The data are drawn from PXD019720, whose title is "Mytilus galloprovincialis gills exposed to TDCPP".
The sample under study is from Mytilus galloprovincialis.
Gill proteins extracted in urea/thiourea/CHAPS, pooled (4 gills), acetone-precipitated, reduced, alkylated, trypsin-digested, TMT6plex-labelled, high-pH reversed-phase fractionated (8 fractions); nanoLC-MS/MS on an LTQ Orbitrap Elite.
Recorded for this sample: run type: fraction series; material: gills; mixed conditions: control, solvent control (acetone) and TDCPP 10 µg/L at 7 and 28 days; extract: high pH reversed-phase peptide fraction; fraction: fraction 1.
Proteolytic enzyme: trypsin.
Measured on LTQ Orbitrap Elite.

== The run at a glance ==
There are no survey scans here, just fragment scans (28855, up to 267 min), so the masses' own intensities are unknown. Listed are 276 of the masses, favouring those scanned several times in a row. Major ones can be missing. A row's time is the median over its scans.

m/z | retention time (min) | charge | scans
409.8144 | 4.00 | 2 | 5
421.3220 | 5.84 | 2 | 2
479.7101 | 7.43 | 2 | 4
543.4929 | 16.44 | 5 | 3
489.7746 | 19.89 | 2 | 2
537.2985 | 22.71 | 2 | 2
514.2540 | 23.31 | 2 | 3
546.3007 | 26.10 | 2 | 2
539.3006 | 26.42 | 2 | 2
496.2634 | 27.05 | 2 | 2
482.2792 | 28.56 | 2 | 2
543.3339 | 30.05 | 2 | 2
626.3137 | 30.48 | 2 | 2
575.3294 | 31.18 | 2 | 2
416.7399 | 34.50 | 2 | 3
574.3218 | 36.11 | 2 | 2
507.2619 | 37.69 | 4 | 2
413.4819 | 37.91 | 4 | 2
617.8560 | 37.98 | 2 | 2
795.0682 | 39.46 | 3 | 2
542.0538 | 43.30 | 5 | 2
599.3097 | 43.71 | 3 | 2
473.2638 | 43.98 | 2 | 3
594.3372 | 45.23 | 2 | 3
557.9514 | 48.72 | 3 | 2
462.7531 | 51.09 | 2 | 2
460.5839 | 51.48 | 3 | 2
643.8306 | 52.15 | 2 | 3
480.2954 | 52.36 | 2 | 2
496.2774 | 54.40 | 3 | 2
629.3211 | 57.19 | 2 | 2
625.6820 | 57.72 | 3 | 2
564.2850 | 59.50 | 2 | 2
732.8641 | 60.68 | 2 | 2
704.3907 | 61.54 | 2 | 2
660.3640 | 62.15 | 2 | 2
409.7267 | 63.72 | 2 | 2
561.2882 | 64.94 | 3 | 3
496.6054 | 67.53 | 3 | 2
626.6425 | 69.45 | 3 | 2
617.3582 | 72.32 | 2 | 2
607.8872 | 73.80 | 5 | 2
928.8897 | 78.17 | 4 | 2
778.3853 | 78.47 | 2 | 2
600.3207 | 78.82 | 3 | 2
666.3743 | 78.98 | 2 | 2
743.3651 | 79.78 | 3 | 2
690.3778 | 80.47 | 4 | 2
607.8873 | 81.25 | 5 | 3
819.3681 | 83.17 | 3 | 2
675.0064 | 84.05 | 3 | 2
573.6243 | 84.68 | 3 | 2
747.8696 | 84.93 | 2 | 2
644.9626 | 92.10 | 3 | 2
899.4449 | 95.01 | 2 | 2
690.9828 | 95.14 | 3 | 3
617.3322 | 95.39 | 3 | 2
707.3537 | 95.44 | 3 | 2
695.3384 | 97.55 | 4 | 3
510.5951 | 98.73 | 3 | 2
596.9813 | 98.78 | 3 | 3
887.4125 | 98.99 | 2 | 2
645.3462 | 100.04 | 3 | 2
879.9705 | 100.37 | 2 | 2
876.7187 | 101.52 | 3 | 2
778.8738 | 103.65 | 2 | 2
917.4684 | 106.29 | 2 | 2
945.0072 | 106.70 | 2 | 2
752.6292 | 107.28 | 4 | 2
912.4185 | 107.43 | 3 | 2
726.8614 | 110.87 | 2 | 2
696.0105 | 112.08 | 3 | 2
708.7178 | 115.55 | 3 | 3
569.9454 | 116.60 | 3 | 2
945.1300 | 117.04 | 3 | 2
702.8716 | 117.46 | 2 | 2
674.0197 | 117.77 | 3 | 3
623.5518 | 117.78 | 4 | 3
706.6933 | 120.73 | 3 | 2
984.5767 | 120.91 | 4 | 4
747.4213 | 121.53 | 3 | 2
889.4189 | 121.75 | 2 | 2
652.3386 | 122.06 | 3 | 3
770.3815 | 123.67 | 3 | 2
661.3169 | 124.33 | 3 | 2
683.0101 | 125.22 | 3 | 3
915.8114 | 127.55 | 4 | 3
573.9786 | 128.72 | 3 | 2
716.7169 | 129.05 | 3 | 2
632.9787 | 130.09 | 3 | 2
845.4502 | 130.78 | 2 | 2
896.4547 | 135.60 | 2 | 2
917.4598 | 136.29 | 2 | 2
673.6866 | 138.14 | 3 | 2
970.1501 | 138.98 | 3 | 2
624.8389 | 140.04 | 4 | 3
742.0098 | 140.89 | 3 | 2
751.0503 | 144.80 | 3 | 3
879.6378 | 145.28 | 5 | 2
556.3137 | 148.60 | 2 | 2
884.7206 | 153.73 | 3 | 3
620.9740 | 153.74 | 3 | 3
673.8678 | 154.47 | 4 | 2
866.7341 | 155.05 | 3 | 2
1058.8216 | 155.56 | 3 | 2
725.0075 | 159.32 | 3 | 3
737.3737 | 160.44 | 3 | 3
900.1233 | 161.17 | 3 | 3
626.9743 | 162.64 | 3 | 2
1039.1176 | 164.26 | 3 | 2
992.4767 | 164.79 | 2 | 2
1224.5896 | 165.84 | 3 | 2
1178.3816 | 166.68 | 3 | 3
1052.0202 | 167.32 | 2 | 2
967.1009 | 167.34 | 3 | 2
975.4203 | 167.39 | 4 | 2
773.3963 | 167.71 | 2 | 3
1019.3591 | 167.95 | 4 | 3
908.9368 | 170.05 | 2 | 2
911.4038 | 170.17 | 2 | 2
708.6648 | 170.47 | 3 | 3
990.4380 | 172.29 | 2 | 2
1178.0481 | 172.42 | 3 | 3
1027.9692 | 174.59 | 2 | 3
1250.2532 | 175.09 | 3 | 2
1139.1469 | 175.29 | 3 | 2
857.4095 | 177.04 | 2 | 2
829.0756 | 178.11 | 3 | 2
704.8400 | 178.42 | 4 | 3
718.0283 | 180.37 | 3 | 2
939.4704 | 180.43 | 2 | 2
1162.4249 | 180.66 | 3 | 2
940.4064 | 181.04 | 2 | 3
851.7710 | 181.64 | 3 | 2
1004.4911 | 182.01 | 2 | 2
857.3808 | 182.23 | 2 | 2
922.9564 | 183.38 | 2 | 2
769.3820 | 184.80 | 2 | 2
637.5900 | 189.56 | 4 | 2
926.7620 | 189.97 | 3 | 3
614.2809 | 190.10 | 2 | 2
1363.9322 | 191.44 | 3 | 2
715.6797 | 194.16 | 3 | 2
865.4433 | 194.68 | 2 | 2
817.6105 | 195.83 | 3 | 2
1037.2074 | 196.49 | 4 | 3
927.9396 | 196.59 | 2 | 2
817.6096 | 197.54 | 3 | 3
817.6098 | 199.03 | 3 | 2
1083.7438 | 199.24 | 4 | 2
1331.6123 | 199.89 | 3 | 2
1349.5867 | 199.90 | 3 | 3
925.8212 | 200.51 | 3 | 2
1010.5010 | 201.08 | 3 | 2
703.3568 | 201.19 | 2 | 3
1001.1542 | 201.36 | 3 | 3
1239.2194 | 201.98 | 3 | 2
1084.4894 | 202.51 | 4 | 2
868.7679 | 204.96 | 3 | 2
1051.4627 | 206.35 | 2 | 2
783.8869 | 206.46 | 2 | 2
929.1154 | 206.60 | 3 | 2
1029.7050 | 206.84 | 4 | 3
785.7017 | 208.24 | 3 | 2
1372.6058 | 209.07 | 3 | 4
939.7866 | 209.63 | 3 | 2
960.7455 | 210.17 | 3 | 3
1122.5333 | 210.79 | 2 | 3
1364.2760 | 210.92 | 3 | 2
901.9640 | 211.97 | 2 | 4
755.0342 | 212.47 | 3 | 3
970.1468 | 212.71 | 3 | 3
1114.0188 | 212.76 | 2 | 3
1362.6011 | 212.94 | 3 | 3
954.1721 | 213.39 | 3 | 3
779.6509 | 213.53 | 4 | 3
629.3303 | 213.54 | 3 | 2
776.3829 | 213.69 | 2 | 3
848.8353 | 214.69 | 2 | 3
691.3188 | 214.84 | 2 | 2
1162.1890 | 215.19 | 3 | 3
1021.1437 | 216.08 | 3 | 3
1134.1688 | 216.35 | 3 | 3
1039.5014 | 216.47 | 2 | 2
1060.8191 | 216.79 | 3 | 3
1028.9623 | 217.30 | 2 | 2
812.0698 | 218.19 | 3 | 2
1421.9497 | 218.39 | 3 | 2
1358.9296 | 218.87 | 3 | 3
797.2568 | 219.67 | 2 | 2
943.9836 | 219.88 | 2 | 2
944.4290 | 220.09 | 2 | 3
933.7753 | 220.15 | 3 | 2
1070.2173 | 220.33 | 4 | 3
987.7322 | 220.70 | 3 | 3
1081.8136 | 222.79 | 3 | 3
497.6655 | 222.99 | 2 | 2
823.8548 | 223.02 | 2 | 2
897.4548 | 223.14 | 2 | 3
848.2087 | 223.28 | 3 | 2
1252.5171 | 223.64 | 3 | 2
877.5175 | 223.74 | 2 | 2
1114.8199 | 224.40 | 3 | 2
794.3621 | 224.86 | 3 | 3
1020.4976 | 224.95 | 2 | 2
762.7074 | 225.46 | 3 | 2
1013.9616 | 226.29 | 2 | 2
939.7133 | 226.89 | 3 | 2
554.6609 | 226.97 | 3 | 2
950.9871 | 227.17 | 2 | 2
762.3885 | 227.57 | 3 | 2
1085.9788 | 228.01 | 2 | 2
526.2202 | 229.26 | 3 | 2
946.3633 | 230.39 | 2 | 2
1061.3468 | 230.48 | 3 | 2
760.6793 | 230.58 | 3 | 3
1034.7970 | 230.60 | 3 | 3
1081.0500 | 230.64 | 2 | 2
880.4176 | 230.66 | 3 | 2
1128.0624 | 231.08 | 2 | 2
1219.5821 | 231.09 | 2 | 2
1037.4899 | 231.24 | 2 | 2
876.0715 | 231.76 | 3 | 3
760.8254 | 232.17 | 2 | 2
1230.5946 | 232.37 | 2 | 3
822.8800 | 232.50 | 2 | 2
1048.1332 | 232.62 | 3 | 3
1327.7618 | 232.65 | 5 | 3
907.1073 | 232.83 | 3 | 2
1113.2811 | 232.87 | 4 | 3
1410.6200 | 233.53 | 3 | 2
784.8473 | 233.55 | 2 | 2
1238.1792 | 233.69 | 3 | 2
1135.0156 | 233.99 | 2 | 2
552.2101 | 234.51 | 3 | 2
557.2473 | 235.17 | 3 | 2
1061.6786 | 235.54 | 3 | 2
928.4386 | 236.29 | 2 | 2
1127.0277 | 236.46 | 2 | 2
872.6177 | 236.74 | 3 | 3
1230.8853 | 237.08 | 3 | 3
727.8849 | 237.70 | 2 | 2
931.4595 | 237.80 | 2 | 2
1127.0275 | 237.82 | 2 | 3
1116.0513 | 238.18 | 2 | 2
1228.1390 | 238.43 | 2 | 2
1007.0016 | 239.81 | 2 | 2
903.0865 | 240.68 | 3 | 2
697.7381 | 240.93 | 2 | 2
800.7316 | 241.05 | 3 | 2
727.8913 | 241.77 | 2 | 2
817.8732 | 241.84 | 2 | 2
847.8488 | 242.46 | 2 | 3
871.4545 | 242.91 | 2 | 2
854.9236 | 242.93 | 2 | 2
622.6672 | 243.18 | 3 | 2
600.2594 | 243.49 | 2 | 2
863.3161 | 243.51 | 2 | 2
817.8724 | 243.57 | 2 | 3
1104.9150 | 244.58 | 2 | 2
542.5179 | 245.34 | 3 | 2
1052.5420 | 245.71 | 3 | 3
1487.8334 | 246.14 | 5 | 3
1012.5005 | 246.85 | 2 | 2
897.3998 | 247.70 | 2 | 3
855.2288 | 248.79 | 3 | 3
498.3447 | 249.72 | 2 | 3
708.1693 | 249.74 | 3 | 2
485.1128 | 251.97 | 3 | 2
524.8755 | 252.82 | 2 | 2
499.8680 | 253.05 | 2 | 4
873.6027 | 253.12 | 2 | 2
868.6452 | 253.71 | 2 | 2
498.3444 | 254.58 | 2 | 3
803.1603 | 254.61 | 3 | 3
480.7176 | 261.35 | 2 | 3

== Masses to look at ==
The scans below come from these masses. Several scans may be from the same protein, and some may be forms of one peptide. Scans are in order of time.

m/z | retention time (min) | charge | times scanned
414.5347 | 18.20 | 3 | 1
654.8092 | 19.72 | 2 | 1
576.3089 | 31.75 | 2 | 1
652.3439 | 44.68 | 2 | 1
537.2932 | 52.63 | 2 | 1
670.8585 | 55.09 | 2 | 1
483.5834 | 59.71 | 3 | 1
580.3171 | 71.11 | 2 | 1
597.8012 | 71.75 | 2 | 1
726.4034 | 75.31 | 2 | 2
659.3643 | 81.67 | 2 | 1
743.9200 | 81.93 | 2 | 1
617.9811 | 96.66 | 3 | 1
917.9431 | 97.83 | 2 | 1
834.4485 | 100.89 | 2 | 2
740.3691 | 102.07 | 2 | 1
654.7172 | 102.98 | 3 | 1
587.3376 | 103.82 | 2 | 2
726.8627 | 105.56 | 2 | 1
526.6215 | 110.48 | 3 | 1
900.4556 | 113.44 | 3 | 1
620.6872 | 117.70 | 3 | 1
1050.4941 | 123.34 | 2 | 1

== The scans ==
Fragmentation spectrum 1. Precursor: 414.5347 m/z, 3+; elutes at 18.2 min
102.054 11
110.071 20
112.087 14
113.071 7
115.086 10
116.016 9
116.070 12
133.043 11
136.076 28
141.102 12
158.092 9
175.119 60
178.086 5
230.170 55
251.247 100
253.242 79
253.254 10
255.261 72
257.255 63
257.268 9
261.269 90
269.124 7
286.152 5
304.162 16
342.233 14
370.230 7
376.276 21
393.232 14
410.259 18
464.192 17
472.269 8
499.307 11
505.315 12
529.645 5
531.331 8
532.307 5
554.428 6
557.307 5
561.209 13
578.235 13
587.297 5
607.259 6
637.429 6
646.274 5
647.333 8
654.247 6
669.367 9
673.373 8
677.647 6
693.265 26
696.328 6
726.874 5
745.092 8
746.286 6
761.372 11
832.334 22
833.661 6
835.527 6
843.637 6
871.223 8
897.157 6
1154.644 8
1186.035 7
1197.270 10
Fragment ions: immonium E = 102.054, immonium R-NH3 = 112.087, immonium C(cam) = 133.043, immonium Y = 136.076, y1-NH3 = 158.092, y1 = 175.119, whole tag = 230.170, y2-H2O = 286.152, y2 = 304.162, b1 = 393.232, y3 = 464.192, b2-NH3 = 532.307, y4-NH3 = 561.209, y4 = 578.235, b3-NH3 = 647.333, y5 = 693.265, b4-NH3 = 761.372, y6-NH3 = 832.334
Candidate: (+229.16)-YRDNC(+57.02)ER
Match probability: 98%
Not ruled out: none in contention
From: Cilia- and flagella-associated protein 263 (MGAL_10B007640, A0A8B6G7C8)

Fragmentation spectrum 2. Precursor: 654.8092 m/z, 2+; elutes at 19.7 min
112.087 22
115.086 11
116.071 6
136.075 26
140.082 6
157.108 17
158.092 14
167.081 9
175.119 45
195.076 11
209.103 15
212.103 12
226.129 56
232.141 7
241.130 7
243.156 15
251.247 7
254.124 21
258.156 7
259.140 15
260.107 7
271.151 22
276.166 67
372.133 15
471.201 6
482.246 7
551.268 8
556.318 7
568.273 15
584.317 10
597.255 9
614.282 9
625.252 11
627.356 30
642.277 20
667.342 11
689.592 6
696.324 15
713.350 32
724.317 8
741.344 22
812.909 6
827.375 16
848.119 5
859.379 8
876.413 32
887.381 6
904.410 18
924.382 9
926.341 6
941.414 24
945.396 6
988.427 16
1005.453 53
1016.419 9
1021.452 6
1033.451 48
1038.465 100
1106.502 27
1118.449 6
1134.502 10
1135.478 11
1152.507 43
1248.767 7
Fragment ions: immonium R-NH3 = 112.087, immonium Y = 136.075, y1-H2O = 157.108, y1-NH3 = 158.092, y1 = 175.119, int NP = 212.103, a2 = 243.156, b2-NH3 = 254.124, y2-H2O = 258.156, y2-NH3 = 259.140, int C(+57.02)V = 260.107, b2 = 271.151, y2 = 276.166, int PNC(+57.02) = 372.133, int PNC(+57.02)V = 471.201, b4 = 482.246, y4 = 568.273, a5 = 614.282, b5-NH3 = 625.252, b5 = 642.277, y5 = 667.342, a6 = 713.350, b6-NH3 = 724.317, b6 = 741.344, y6 = 827.375, a7 = 876.413, b7-NH3 = 887.381, b7 = 904.410, y7-NH3 = 924.382, y7 = 941.414, a8 = 1005.453, b8-NH3 = 1016.419, b8 = 1033.451, y8 = 1038.465, a9 = 1106.502, b9 = 1134.502, y9-NH3 = 1135.478, y9 = 1152.507
Candidate: RNPNC(+57.02)VYETR
Match probability: 99%
Not ruled out: none in contention
From: Cilia- and flagella-associated protein 77 (MGAL_10B044027, A0A8B6FBL6)

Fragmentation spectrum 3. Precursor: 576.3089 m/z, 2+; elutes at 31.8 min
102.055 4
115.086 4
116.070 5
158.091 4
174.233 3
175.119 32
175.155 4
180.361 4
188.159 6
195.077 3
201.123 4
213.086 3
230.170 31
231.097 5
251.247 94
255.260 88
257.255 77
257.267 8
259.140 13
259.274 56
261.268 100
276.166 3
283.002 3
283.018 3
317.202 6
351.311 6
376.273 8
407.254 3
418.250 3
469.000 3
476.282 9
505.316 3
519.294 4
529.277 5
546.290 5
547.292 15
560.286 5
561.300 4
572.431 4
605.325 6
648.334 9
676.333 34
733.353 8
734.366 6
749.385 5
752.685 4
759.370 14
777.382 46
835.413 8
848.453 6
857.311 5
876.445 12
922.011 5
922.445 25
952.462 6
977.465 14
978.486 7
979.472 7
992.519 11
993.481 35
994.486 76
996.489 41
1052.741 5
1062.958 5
Fragment ions: immonium E = 102.055, y1-NH3 = 158.091, y1 = 175.119, whole tag = 230.170, y2-NH3 = 259.140, y2 = 276.166, b1 = 317.202, b2 = 418.250, y4 = 476.282, a3 = 519.294, b3-H2O = 529.277, b3 = 547.292, y5 = 605.325, a4 = 648.334, b4 = 676.333, y6 = 734.366, a5 = 749.385, b5-H2O = 759.370, b5 = 777.382, y7 = 835.413, a6 = 848.453, b6 = 876.445
Candidate: (+229.16)-STEETVTR
Match probability: 99%
Not ruled out: none in contention
From: Lamin B (MGAL_10B030651, A0A8B6EC67)

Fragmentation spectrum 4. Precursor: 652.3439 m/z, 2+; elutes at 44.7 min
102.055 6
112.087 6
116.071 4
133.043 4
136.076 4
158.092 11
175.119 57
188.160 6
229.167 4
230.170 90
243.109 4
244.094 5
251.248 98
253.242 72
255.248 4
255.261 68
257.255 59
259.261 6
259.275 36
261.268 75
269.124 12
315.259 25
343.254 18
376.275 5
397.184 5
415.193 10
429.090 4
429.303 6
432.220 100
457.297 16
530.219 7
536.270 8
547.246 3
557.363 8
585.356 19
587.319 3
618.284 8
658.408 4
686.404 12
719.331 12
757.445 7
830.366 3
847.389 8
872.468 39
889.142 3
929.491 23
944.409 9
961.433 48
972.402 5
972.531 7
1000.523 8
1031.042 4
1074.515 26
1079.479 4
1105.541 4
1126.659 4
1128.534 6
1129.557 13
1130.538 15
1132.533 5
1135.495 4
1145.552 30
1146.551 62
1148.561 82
Fragment ions: immonium E = 102.055, immonium R-NH3 = 112.087, y1-NH3 = 158.092, y1 = 175.119, whole tag = 230.170, int ADG = 244.094, a1 = 315.259, b1 = 343.254, y4-NH3 = 415.193, a2 = 429.303, y4 = 432.220, b2 = 457.297, y5-NH3 = 530.219, y5 = 547.246, a3 = 557.363, b3 = 585.356, y6 = 618.284, a4 = 658.408, b4 = 686.404, y7 = 719.331, b5 = 757.445, y8-NH3 = 830.366, y8 = 847.389, b6 = 872.468, b7 = 929.491, y9-NH3 = 944.409, y9 = 961.433, a8 = 972.531, b8 = 1000.523
Candidate: (+229.16)-INQTADGAER
Match probability: 99%
Not ruled out: none in contention
From: Ubiquitin-like domain-containing protein (MGAL_10B019503, A0A8B6FCP3)

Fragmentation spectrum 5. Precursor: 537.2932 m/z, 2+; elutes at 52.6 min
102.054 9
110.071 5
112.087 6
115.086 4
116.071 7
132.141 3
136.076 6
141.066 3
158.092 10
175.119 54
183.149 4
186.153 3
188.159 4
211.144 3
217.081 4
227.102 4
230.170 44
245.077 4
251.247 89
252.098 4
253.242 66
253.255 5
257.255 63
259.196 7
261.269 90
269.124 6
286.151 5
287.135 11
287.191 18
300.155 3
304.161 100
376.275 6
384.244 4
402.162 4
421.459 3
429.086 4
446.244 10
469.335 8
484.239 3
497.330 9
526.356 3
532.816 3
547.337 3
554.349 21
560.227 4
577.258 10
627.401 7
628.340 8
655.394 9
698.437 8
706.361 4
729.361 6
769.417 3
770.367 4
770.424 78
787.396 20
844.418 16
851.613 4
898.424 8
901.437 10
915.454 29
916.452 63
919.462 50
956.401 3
Fragment ions: immonium E = 102.054, immonium R-NH3 = 112.087, y1-NH3 = 158.092, y1 = 175.119, whole tag = 230.170, a1 = 259.196, y2-H2O = 286.151, y2-NH3 = 287.135, b1 = 287.191, y2 = 304.161, b2 = 384.244, y3-NH3 = 402.162, a3 = 469.335, int PLGTD = 484.239, b3 = 497.330, a4 = 526.356, b4 = 554.349, y5-NH3 = 560.227, y5 = 577.258, a5 = 627.401, b5 = 655.394, y7-NH3 = 770.367, b6 = 770.424, y7 = 787.396
Candidate: (+229.16)-GPLGTDER
Match probability: 99%
Not ruled out: none in contention
From: ATP synthase subunit alpha (MGAL_10B056553, A0A8B6CRC1)

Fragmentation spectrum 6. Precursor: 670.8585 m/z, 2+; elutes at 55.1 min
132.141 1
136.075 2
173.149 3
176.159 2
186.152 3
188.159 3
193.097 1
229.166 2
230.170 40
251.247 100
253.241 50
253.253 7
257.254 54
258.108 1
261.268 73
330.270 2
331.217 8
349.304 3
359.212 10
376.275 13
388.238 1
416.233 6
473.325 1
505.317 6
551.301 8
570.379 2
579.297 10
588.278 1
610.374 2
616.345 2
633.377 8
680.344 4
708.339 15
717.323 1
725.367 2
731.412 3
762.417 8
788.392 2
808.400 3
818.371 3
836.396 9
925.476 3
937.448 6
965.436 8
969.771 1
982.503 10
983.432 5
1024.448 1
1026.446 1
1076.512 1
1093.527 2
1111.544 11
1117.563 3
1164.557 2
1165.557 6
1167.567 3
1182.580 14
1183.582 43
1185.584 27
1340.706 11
Fragment ions: immonium Y = 136.075, whole tag = 230.170, a1 = 331.217, b1 = 359.212, y1 = 376.275, a2 = 388.238, b2 = 416.233, y2 = 505.317, a3 = 551.301, b3 = 579.297, y3-NH3 = 616.345, y3 = 633.377, a4 = 680.344, b4 = 708.339, y4 = 762.417, a5 = 808.400, b5 = 836.396, y5 = 925.476, a6 = 937.448, b6 = 965.436, y6 = 982.503, prec = 1340.706
Candidate: (+229.16)-EGYEQEK(+229.16)
Match probability: 99%
Not ruled out: none in contention
From: Enolase-phosphatase E1 (MGAL_10B007810, A0A8B6D901)

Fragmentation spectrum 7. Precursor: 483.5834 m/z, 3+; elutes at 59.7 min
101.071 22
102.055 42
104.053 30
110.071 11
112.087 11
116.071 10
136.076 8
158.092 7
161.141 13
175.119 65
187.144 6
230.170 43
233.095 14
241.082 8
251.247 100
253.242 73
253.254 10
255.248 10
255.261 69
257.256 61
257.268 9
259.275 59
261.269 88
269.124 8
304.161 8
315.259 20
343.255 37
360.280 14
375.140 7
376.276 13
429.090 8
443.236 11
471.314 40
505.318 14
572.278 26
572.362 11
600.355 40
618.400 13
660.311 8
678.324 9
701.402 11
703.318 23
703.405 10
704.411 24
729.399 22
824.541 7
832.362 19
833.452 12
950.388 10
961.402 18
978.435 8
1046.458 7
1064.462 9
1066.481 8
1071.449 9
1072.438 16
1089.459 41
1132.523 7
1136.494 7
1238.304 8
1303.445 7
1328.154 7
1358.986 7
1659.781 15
Fragment ions: immonium Q = 101.071, immonium E = 102.055, immonium M = 104.053, immonium R-NH3 = 112.087, y1-NH3 = 158.092, y1 = 175.119, whole tag = 230.170, y2 = 304.161, a1 = 315.259, b1 = 343.255, y3-NH3 = 443.236, b2 = 471.314, y4-NH3 = 572.278, a3 = 572.362, b3 = 600.355, a4 = 701.402, y5-NH3 = 703.318, b4 = 729.399, y6-NH3 = 832.362, y7-NH3 = 961.402, y7 = 978.435, y8-NH3 = 1089.459
Candidate: (+229.16)-IQEEMERER
Match probability: 95%
Not ruled out: none in contention
From: Myosin VI (MGAL_10B023042, A0A8B6H0Z6)

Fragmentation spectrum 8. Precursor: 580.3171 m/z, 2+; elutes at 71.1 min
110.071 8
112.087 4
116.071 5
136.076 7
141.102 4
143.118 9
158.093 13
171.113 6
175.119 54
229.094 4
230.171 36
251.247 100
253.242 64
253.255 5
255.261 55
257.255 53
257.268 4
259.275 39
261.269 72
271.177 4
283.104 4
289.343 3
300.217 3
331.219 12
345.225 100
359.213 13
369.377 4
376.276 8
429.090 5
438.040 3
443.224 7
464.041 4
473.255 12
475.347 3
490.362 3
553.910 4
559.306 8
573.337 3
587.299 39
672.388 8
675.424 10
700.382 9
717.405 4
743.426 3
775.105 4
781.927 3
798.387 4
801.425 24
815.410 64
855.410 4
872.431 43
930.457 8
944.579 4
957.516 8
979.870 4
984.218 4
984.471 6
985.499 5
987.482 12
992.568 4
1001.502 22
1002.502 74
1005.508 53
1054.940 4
Fragment ions: immonium R-NH3 = 112.087, y1-NH3 = 158.093, y1 = 175.119, whole tag = 230.171, y2-NH3 = 271.177, a1 = 331.219, y3 = 345.225, b1 = 359.213, y4-NH3 = 443.224, b2 = 473.255, a3 = 559.306, y5 = 573.337, b3 = 587.299, a4 = 672.388, b4 = 700.382, b5-NH3 = 798.387, y7 = 801.425, b5 = 815.410, b6-NH3 = 855.410, b6 = 872.431
Candidate: (+229.16)-ENNLDGLR
Match probability: 99%
Not ruled out: none in contention
From: Ubiquitin-like domain-containing protein (MGAL_10B019503, A0A8B6FCP3)

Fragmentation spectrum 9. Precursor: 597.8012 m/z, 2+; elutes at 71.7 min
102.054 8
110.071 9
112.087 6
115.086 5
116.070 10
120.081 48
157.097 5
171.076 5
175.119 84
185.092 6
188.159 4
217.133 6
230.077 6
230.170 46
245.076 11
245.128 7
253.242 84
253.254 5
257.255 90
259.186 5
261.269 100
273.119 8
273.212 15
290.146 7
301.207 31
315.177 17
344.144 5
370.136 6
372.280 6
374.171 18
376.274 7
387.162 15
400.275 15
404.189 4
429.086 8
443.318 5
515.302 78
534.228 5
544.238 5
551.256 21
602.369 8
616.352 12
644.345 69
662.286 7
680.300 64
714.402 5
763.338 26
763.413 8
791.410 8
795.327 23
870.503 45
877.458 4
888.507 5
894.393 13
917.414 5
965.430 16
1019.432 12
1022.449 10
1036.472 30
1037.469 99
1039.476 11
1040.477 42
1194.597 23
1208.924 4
Fragment ions: immonium E = 102.054, immonium R-NH3 = 112.087, immonium F = 120.081, y1 = 175.119, whole tag = 230.170, y2-NH3 = 273.119, a1 = 273.212, y2 = 290.146, b1 = 301.207, int VDE = 344.144, a2 = 372.280, y3-NH3 = 387.162, b2 = 400.275, y3 = 404.189, b3 = 515.302, y4-NH3 = 534.228, y4 = 551.256, a4 = 616.352, b4 = 644.345, y5-H2O = 662.286, y5 = 680.300, a5 = 763.413, b5 = 791.410, y6 = 795.327, y7 = 894.393, prec = 1194.597
Candidate: (+229.16)-AVDEFNDR
Match probability: 99%
Not ruled out: none in contention
From: Spectrin beta (MGAL_10B018928, A0A8B6F9T9)

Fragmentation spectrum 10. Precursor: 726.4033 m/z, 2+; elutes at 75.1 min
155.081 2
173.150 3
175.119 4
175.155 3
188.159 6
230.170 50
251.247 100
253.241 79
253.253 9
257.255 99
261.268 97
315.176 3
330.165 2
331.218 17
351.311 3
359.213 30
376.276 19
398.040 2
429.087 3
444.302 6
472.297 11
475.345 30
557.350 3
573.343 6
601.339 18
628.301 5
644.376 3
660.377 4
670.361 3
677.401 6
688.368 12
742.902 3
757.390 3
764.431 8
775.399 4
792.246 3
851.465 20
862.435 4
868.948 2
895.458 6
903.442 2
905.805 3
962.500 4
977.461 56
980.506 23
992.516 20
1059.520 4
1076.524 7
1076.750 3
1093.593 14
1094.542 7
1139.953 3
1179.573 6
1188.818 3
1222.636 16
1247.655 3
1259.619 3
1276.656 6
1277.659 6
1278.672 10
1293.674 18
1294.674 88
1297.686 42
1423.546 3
Fragment ions: whole tag = 230.170, int LES = 330.165, a1 = 331.218, b1 = 359.213, y1 = 376.276, a2 = 444.302, b2 = 472.297, y2 = 475.345, a3 = 573.343, b3 = 601.339, y4-NH3 = 660.377, b4-H2O = 670.361, y4 = 677.401, b4 = 688.368, b5-H2O = 757.390, y5 = 764.431, b5 = 775.399, y6 = 851.465, b6 = 862.435, y7-H2O = 962.500, b7 = 977.461, y7 = 980.506, b8 = 1076.524, y8 = 1093.593
Candidate: (+229.16)-ELESSSDVK(+229.16)
Match probability: 99%
Not ruled out: none in contention
From: Shootin-1 (MGAL_10B072167, A0A8B6HQX5)

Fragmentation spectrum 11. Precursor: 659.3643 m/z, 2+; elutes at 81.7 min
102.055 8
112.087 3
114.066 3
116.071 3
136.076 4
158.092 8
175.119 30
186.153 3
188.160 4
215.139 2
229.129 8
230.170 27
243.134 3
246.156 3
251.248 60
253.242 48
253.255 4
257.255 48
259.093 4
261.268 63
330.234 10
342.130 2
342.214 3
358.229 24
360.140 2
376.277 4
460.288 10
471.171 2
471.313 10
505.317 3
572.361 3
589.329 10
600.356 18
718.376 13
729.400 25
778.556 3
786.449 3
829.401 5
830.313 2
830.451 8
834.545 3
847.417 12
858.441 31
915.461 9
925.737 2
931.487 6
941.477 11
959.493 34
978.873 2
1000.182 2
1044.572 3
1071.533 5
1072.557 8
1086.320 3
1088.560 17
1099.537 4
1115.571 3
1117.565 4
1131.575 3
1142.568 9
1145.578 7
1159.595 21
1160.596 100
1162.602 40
Fragment ions: immonium E = 102.055, immonium R-NH3 = 112.087, y1-NH3 = 158.092, y1 = 175.119, y2-NH3 = 229.129, whole tag = 230.170, y2 = 246.156, a1 = 330.234, int EET-H2O = 342.130, y3-NH3 = 342.214, b1 = 358.229, int EET = 360.140, y4 = 460.288, b2 = 471.313, a3 = 572.361, y5 = 589.329, b3 = 600.356, y6 = 718.376, b4 = 729.400, y7-H2O = 829.401, a5 = 830.451, y7 = 847.417, b5 = 858.441, b6-H2O = 941.477, b6 = 959.493
Candidate: (+229.16)-QLEEETLAR
Match probability: 99%
Not ruled out: none in contention
From: Lamin B (MGAL_10B030651, A0A8B6EC67)

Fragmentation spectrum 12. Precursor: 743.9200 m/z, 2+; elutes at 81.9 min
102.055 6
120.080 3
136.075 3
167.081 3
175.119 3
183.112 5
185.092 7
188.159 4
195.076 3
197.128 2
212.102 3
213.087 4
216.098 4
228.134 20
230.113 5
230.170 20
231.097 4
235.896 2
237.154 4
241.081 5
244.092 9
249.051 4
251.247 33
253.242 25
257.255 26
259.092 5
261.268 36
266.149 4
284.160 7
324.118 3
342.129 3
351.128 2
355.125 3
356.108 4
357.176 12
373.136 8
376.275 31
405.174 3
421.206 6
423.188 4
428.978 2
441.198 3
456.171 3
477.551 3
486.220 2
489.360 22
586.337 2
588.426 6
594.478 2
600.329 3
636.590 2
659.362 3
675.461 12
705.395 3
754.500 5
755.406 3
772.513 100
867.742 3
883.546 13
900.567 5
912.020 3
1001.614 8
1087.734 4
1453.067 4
Fragment ions: immonium E = 102.055, int PS-H2O = 167.081, int PS = 185.092, int TQ-H2O = 212.102, int ET-H2O = 213.087, int NE-CO = 216.098, b2 = 228.134, int TQ = 230.113, whole tag = 230.170, int ET = 231.097, int EE-H2O = 241.081, int NE = 244.092, int EE = 259.092, int PSV-H2O = 266.149, int PSV = 284.160, int NEE-H2O = 355.125, b3 = 357.176, int NEE = 373.136, y1 = 376.275, b4 = 486.220, y2 = 489.360, y3 = 588.426, y4 = 675.461, y5-H2O = 754.500, y5 = 772.513, y6-NH3 = 883.546, y6 = 900.567, y7 = 1001.614
Candidate: LNEETQPSVLK(+229.16)
Match probability: 99%
Not ruled out: none in contention
From: Glutathione S-transferase sigma 2 (J7IEQ6)

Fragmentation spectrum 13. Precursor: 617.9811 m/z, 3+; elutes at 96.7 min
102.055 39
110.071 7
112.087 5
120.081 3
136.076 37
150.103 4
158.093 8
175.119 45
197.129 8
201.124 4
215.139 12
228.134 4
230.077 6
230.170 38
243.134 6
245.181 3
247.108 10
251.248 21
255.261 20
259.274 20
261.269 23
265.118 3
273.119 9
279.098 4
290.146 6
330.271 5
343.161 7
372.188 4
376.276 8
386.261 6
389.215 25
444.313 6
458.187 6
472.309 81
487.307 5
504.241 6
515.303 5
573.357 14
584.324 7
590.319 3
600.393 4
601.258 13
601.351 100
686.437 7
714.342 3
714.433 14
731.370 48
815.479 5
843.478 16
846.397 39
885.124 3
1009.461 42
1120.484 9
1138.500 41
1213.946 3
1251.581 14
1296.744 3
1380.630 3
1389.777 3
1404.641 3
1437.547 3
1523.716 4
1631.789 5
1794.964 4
Fragment ions: immonium E = 102.055, immonium R-NH3 = 112.087, immonium Y = 136.076, y1-NH3 = 158.093, y1 = 175.119, int EL-CO = 215.139, int LN = 228.134, int ND = 230.077, whole tag = 230.170, int EL = 243.134, y2-NH3 = 273.119, int YD = 279.098, y2 = 290.146, int DLN = 343.161, y3-NH3 = 372.188, y3 = 389.215, a2 = 444.313, int DLND = 458.187, b2 = 472.309, int K(+229.16)E = 487.307, y4 = 504.241, a3 = 573.357, b3-NH3 = 584.324, int K(+229.16)EL = 600.393, y5-NH3 = 601.258, b3 = 601.351, a4 = 686.437, y6-NH3 = 714.342, b4 = 714.433, y6 = 731.370, a5 = 815.479, b5 = 843.478, y7 = 846.397, y8 = 1009.461, y9-H2O = 1120.484, y9 = 1138.500, y10 = 1251.581, y11 = 1380.630
Candidate: NK(+229.16)ELEYDLNDVDR
Match probability: 99%
Not ruled out: none in contention
From: Centrosomal protein CEP135 (MGAL_10B079780, A0A8B6DNA3)

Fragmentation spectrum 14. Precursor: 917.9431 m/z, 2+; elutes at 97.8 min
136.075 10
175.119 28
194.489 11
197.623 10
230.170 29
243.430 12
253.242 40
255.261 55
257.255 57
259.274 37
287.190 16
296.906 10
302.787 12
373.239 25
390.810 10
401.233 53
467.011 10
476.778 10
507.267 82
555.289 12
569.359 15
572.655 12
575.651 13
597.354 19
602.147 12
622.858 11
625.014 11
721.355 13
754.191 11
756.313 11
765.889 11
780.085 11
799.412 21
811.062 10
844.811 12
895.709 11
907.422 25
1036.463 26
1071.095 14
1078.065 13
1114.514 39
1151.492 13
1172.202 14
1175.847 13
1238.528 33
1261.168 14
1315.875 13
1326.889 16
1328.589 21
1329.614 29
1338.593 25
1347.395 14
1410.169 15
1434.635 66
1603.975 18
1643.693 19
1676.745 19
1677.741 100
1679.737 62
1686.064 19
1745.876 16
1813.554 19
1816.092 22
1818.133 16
Fragment ions: y1 = 175.119, whole tag = 230.170, b1 = 287.190, a2 = 373.239, b2 = 401.233, y4 = 507.267, a4 = 569.359, b4 = 597.354, y6 = 721.355, b6 = 799.412, y8 = 907.422, y9 = 1036.463, b9 = 1114.514, y10 = 1151.492, y11 = 1238.528, y13 = 1434.635
Candidate: (+229.16)-GNPVSDEGEVDQGFR
Match probability: 99%
Not ruled out: none in contention
From: MACPF domain-containing protein (MGAL_10B089165, A0A8B6GXS6)

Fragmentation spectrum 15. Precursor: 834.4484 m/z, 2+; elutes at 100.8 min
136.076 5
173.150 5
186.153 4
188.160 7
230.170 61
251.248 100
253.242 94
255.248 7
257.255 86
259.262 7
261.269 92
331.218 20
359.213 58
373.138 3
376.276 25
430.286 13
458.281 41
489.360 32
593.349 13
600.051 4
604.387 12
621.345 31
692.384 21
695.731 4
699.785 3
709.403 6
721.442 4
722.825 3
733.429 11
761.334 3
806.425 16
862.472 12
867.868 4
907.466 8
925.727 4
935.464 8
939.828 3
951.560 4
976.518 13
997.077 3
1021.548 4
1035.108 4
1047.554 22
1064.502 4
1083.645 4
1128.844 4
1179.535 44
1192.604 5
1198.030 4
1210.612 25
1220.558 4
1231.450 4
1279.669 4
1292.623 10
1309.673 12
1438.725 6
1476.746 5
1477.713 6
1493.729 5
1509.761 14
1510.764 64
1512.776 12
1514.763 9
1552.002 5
Fragment ions: immonium Y = 136.076, whole tag = 230.170, a1 = 331.218, b1 = 359.213, int NEE = 373.138, y1 = 376.276, a2 = 430.286, b2 = 458.281, y2 = 489.360, a3 = 593.349, y3 = 604.387, b3 = 621.345, b4 = 692.384, y4 = 733.429, b5 = 806.425, y5 = 862.472, a6 = 907.466, b6 = 935.464, y6 = 976.518, y7 = 1047.554, b7 = 1064.502, b8 = 1179.535, y8-H2O = 1192.604, y8 = 1210.612, b9 = 1292.623, y9 = 1309.673
Candidate: (+229.16)-EVYANEEDLK(+229.16)
Match probability: 99%
Not ruled out: none in contention
From: Microsomal glutathione S-transferase 1 (MGAL_10B030727, A0A8B6GIY6)

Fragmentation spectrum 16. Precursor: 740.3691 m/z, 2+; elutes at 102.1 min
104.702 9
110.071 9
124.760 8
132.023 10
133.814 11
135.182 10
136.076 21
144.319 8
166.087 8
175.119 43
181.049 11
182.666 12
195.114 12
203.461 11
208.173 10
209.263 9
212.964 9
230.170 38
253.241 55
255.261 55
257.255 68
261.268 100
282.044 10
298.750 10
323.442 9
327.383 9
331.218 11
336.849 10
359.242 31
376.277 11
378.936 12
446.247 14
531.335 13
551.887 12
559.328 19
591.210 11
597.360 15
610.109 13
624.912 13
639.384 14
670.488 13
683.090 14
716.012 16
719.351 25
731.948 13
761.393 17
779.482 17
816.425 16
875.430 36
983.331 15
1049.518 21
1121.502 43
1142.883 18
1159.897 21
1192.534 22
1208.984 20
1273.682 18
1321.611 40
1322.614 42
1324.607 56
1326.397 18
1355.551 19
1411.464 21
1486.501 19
Fragment ions: y1 = 175.119, whole tag = 230.170, a1 = 331.218, y3 = 359.242, b2 = 446.247, a3 = 531.335, b3 = 559.328, y6 = 719.351, b5 = 761.393, b6 = 875.430, b8 = 1121.502, b9 = 1192.534
Candidate: (+229.16)-ESLSDNMDAIR
Match probability: 75%
Not ruled out: none in contention
From: Spectrin beta (MGAL_10B018928, A0A8B6F9T9), if the peptide is right

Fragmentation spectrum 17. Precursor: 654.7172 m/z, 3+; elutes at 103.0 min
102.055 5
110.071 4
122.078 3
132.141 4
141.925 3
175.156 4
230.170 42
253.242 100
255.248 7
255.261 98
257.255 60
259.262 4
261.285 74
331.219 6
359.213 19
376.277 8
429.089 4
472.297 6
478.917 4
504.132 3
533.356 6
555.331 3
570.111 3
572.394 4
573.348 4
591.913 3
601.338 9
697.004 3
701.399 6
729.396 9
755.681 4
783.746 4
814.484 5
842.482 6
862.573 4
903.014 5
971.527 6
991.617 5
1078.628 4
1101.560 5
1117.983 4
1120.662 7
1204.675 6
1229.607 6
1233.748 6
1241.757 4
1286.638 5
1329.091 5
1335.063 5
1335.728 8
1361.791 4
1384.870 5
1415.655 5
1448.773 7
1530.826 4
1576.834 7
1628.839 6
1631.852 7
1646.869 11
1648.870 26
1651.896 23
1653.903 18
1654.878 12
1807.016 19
Fragment ions: immonium E = 102.055, whole tag = 230.170, a1 = 331.219, b1 = 359.213, y1 = 376.277, b2 = 472.297, a3 = 573.348, b3 = 601.338, a4 = 701.399, b4 = 729.396, a5 = 814.484, b5 = 842.482, y3 = 862.573, b6 = 971.527, y4 = 991.617, y5 = 1120.662, b8 = 1229.607, y6 = 1233.748, y7 = 1361.791
Candidate: (+229.16)-EIEQLEEEK(+229.16)K(+229.16)
Match probability: 90%
Not ruled out: none in contention
From: DPY30 domain-containing protein (MGAL_10B061985, A0A8B6HE47)

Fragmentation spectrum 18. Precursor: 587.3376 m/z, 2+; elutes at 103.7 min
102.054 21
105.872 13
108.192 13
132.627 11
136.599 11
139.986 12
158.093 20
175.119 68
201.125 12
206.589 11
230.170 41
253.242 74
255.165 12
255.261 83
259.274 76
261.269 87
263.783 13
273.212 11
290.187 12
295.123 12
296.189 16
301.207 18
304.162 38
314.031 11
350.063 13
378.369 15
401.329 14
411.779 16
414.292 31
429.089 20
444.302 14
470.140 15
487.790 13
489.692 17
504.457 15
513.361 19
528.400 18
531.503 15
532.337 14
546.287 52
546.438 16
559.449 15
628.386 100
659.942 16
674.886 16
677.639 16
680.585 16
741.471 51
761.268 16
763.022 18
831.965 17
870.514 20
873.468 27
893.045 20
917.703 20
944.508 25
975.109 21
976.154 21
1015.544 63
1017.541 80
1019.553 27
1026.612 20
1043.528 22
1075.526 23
Fragment ions: immonium E = 102.054, y1-NH3 = 158.093, y1 = 175.119, whole tag = 230.170, a1 = 273.212, b1 = 301.207, y2 = 304.162, b2 = 414.292, b3 = 513.361, y4 = 546.287, b4 = 628.386, b5 = 741.471, b6 = 870.514, y7 = 873.468
Candidate: (+229.16)-AIVDLEER
Match probability: 99%
Not ruled out: none in contention
From: Coiled-coil domain-containing protein 178 (MGAL_10B003284, A0A8B6BFH6)

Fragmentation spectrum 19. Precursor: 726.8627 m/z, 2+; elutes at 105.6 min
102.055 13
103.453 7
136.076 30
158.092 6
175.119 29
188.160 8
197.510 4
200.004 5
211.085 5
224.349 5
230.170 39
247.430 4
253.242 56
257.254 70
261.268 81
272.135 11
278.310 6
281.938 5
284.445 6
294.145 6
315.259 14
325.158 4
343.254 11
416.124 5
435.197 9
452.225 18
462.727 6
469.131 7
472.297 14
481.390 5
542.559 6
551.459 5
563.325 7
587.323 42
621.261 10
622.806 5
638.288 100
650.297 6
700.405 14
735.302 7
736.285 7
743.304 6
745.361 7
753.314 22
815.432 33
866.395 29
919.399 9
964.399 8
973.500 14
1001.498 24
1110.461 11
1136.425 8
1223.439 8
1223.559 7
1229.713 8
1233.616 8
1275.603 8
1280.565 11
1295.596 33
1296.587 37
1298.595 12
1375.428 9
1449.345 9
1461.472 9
Fragment ions: immonium E = 102.055, immonium Y = 136.076, y1-NH3 = 158.092, y1 = 175.119, whole tag = 230.170, y2-NH3 = 272.135, a1 = 315.259, b1 = 343.254, y3-NH3 = 435.197, y3 = 452.225, b2 = 472.297, b3 = 587.323, y5-NH3 = 621.261, y5 = 638.288, b4 = 700.405, y6-H2O = 735.302, y6-NH3 = 736.285, y6 = 753.314, b5 = 815.432, y7 = 866.395, y8-NH3 = 964.399, a7 = 973.500, b7 = 1001.498, y9 = 1110.461
Candidate: (+229.16)-LEDLN(+0.98)GEYNR
Match probability: 99%
Not ruled out: none in contention
From: Spectrin beta (MGAL_10B018928, A0A8B6F9T9)

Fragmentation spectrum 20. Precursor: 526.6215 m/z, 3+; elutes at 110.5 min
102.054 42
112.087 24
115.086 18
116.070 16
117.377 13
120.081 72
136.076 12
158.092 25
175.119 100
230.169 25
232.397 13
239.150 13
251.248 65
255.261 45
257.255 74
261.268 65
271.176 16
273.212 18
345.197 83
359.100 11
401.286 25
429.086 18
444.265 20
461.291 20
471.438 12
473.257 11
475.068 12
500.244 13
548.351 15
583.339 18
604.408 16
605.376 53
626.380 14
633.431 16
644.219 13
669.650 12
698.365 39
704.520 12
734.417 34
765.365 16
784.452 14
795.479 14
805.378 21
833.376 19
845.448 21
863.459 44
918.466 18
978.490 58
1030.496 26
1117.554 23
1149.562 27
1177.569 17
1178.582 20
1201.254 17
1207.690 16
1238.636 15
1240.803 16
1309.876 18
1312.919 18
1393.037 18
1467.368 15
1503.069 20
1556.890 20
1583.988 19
Fragment ions: immonium E = 102.054, immonium R-NH3 = 112.087, immonium F = 120.081, y1-NH3 = 158.092, y1 = 175.119, whole tag = 230.169, y2-NH3 = 271.176, b1 = 345.197, y3 = 401.286, b2 = 444.265, int VRDE = 500.244, y4 = 548.351, b3-NH3 = 583.339, y5 = 605.376, b4-NH3 = 698.365, y6 = 734.417, y7-H2O = 845.448, y7 = 863.459, y8 = 978.490, b7 = 1030.496, y9-NH3 = 1117.554, b8 = 1177.569, b8 M+1 = 1178.582
Candidate: (+229.16)-DVRDEEGFLIR
Match probability: 99%
Not ruled out: none in contention
From: Myosin VI (MGAL_10B023042, A0A8B6H0Z6)

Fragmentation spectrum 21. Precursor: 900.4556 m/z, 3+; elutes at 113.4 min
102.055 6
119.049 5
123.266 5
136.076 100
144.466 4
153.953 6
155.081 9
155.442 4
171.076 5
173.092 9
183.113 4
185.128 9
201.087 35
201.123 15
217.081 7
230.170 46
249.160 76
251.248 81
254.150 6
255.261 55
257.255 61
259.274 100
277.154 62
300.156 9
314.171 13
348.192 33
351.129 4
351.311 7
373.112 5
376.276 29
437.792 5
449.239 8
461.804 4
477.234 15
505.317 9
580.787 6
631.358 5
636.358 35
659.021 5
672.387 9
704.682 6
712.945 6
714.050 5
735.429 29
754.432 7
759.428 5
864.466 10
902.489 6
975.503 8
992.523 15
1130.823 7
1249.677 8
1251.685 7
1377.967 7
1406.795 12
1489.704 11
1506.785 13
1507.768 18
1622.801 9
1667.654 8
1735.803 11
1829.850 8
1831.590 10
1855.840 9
Fragment ions: immonium E = 102.055, immonium Y = 136.076, whole tag = 230.170, a2 = 249.160, b2 = 277.154, int AEV = 300.156, int LAE = 314.171, b3 = 348.192, y1 = 376.276, a4 = 449.239, b4 = 477.234, y2 = 505.317, y3 = 636.358, int EGK(+229.16)Q = 672.387, y4 = 735.429, y9-H2O 2+ = 759.428, y5 = 864.466, y6-NH3 = 975.503, y6 = 992.523, y8 = 1406.795
Candidate: YLAEVTDEDGAEGK(+229.16)QEVMEK(+229.16)
Match probability: 99%
Not ruled out: none in contention
From: 14-3-3 protein epsilon (MGAL_10B065428, A0A8B6HIS2)

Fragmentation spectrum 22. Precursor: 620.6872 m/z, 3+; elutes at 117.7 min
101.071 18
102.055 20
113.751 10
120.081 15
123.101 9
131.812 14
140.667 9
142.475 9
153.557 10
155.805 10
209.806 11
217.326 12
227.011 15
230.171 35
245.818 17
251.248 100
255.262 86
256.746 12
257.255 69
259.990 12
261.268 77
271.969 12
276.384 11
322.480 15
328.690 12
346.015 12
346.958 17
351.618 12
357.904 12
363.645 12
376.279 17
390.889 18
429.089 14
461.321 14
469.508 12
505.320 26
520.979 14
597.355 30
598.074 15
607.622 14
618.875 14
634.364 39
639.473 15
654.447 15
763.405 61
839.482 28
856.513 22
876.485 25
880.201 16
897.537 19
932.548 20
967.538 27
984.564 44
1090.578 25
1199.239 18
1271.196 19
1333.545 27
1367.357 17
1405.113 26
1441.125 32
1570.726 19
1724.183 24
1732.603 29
Fragment ions: immonium Q = 101.071, immonium E = 102.055, whole tag = 230.171, y1 = 376.279, y2 = 505.320, b3-NH3 = 597.355, y3 = 634.364, y4 = 763.405, b5-NH3 = 839.482, b5 = 856.513, y5 = 876.485, b6-NH3 = 967.538, b6 = 984.564
Candidate: (+229.16)-VREIEQLEEEK(+229.16)
Match probability: 90%
Not ruled out: none in contention
From: DPY30 domain-containing protein (MGAL_10B061985, A0A8B6HE47)

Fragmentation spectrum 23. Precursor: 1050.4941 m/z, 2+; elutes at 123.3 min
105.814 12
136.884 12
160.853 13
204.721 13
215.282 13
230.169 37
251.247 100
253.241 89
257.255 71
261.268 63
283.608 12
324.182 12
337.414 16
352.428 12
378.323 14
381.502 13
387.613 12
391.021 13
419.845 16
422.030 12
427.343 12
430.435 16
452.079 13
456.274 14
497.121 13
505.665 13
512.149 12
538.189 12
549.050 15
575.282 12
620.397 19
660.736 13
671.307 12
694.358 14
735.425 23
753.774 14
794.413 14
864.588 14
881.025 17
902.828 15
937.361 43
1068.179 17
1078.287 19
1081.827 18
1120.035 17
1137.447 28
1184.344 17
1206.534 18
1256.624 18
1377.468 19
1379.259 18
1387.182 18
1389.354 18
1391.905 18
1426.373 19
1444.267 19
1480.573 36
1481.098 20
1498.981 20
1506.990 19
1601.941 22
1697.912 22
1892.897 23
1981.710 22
Fragment ions: whole tag = 230.169, b3 = 575.282, y3 = 620.397, y4 = 735.425, b6 = 937.361, b8 = 1137.447, b11 = 1480.573
Candidate: (+229.16)-QC(+57.02)GC(+57.02)SDAEIDDMIK(+229.16)
Match probability: 90%
Not ruled out: none in contention
From: Sulfhydryl light chain (MGAL_10B003648, A0A8B6FBT9)

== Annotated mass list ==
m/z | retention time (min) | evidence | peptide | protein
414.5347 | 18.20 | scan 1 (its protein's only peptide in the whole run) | (+229.16)-YRDNC(+57.02)ER | Cilia- and flagella-associated protein 263 (A0A8B6G7C8) (rests on one peptide)
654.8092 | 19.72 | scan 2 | RNPNC(+57.02)VYETR | Cilia- and flagella-associated protein 77 (A0A8B6FBL6)
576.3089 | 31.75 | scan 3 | (+229.16)-STEETVTR | Lamin B (A0A8B6EC67)
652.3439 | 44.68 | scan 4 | (+229.16)-INQTADGAER | Ubiquitin-like domain-containing protein (A0A8B6FCP3)
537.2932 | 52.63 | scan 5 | (+229.16)-GPLGTDER | ATP synthase subunit alpha (A0A8B6CRC1)
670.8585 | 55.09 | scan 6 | (+229.16)-EGYEQEK(+229.16) | Enolase-phosphatase E1 (A0A8B6D901)
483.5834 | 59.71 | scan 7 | (+229.16)-IQEEMERER | Myosin VI (A0A8B6H0Z6)
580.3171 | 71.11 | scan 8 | (+229.16)-ENNLDGLR | Ubiquitin-like domain-containing protein (A0A8B6FCP3)
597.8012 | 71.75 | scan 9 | (+229.16)-AVDEFNDR | Spectrin beta (A0A8B6F9T9)
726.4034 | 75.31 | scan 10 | (+229.16)-ELESSSDVK(+229.16) | Shootin-1 (A0A8B6HQX5)
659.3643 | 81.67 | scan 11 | (+229.16)-QLEEETLAR | Lamin B (A0A8B6EC67)
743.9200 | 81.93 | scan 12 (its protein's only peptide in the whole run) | LNEETQPSVLK(+229.16) | Glutathione S-transferase sigma 2 (J7IEQ6) (rests on one peptide)
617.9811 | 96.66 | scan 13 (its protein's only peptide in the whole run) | NK(+229.16)ELEYDLNDVDR | Centrosomal protein CEP135 (A0A8B6DNA3) (rests on one peptide)
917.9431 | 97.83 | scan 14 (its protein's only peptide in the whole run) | (+229.16)-GNPVSDEGEVDQGFR | MACPF domain-containing protein (A0A8B6GXS6) (rests on one peptide)
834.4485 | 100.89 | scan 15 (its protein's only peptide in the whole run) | (+229.16)-EVYANEEDLK(+229.16) | Microsomal glutathione S-transferase 1 (A0A8B6GIY6) (rests on one peptide)
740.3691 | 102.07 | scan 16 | (+229.16)-ESLSDNMDAIR (uncertain) | Spectrin beta (A0A8B6F9T9), if the peptide is right
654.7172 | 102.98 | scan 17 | (+229.16)-EIEQLEEEK(+229.16)K(+229.16) | DPY30 domain-containing protein (A0A8B6HE47)
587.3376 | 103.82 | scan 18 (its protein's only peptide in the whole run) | (+229.16)-AIVDLEER | Coiled-coil domain-containing protein 178 (A0A8B6BFH6) (rests on one peptide)
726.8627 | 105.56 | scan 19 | (+229.16)-LEDLN(+0.98)GEYNR | Spectrin beta (A0A8B6F9T9)
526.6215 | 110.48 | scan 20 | (+229.16)-DVRDEEGFLIR | Myosin VI (A0A8B6H0Z6)
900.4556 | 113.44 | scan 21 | YLAEVTDEDGAEGK(+229.16)QEVMEK(+229.16) | 14-3-3 protein epsilon (A0A8B6HIS2)
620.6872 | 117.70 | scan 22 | (+229.16)-VREIEQLEEEK(+229.16) | DPY30 domain-containing protein (A0A8B6HE47)
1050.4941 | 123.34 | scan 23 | (+229.16)-QC(+57.02)GC(+57.02)SDAEIDDMIK(+229.16) | Sulfhydryl light chain (A0A8B6FBT9)

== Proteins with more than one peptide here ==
- Scans 3 and 11: 2 peptides of Lamin B (MGAL_10B030651, A0A8B6EC67). These scans cover residues 84-91 and 201-209 of its 806 residues.
- Scans 4 and 8: 2 peptides of Ubiquitin-like domain-containing protein (MGAL_10B019503, A0A8B6FCP3). These scans cover residues 502-511 and 635-642 of its 869 residues.
- Scans 7 and 20: 2 peptides of Myosin VI (MGAL_10B023042, A0A8B6H0Z6). These scans cover residues 572-582 and 941-949 of its 1258 residues.
- Scans 9 and 19: 2 peptides of Spectrin beta (MGAL_10B018928, A0A8B6F9T9). These scans cover residues 626-635 and 1560-1567 of its 2377 residues. Scan 16 may belong here too.
- Scans 17 and 22: 2 peptides of DPY30 domain-containing protein (MGAL_10B061985, A0A8B6HE47). These scans cover residues 51-62 of its 166 residues.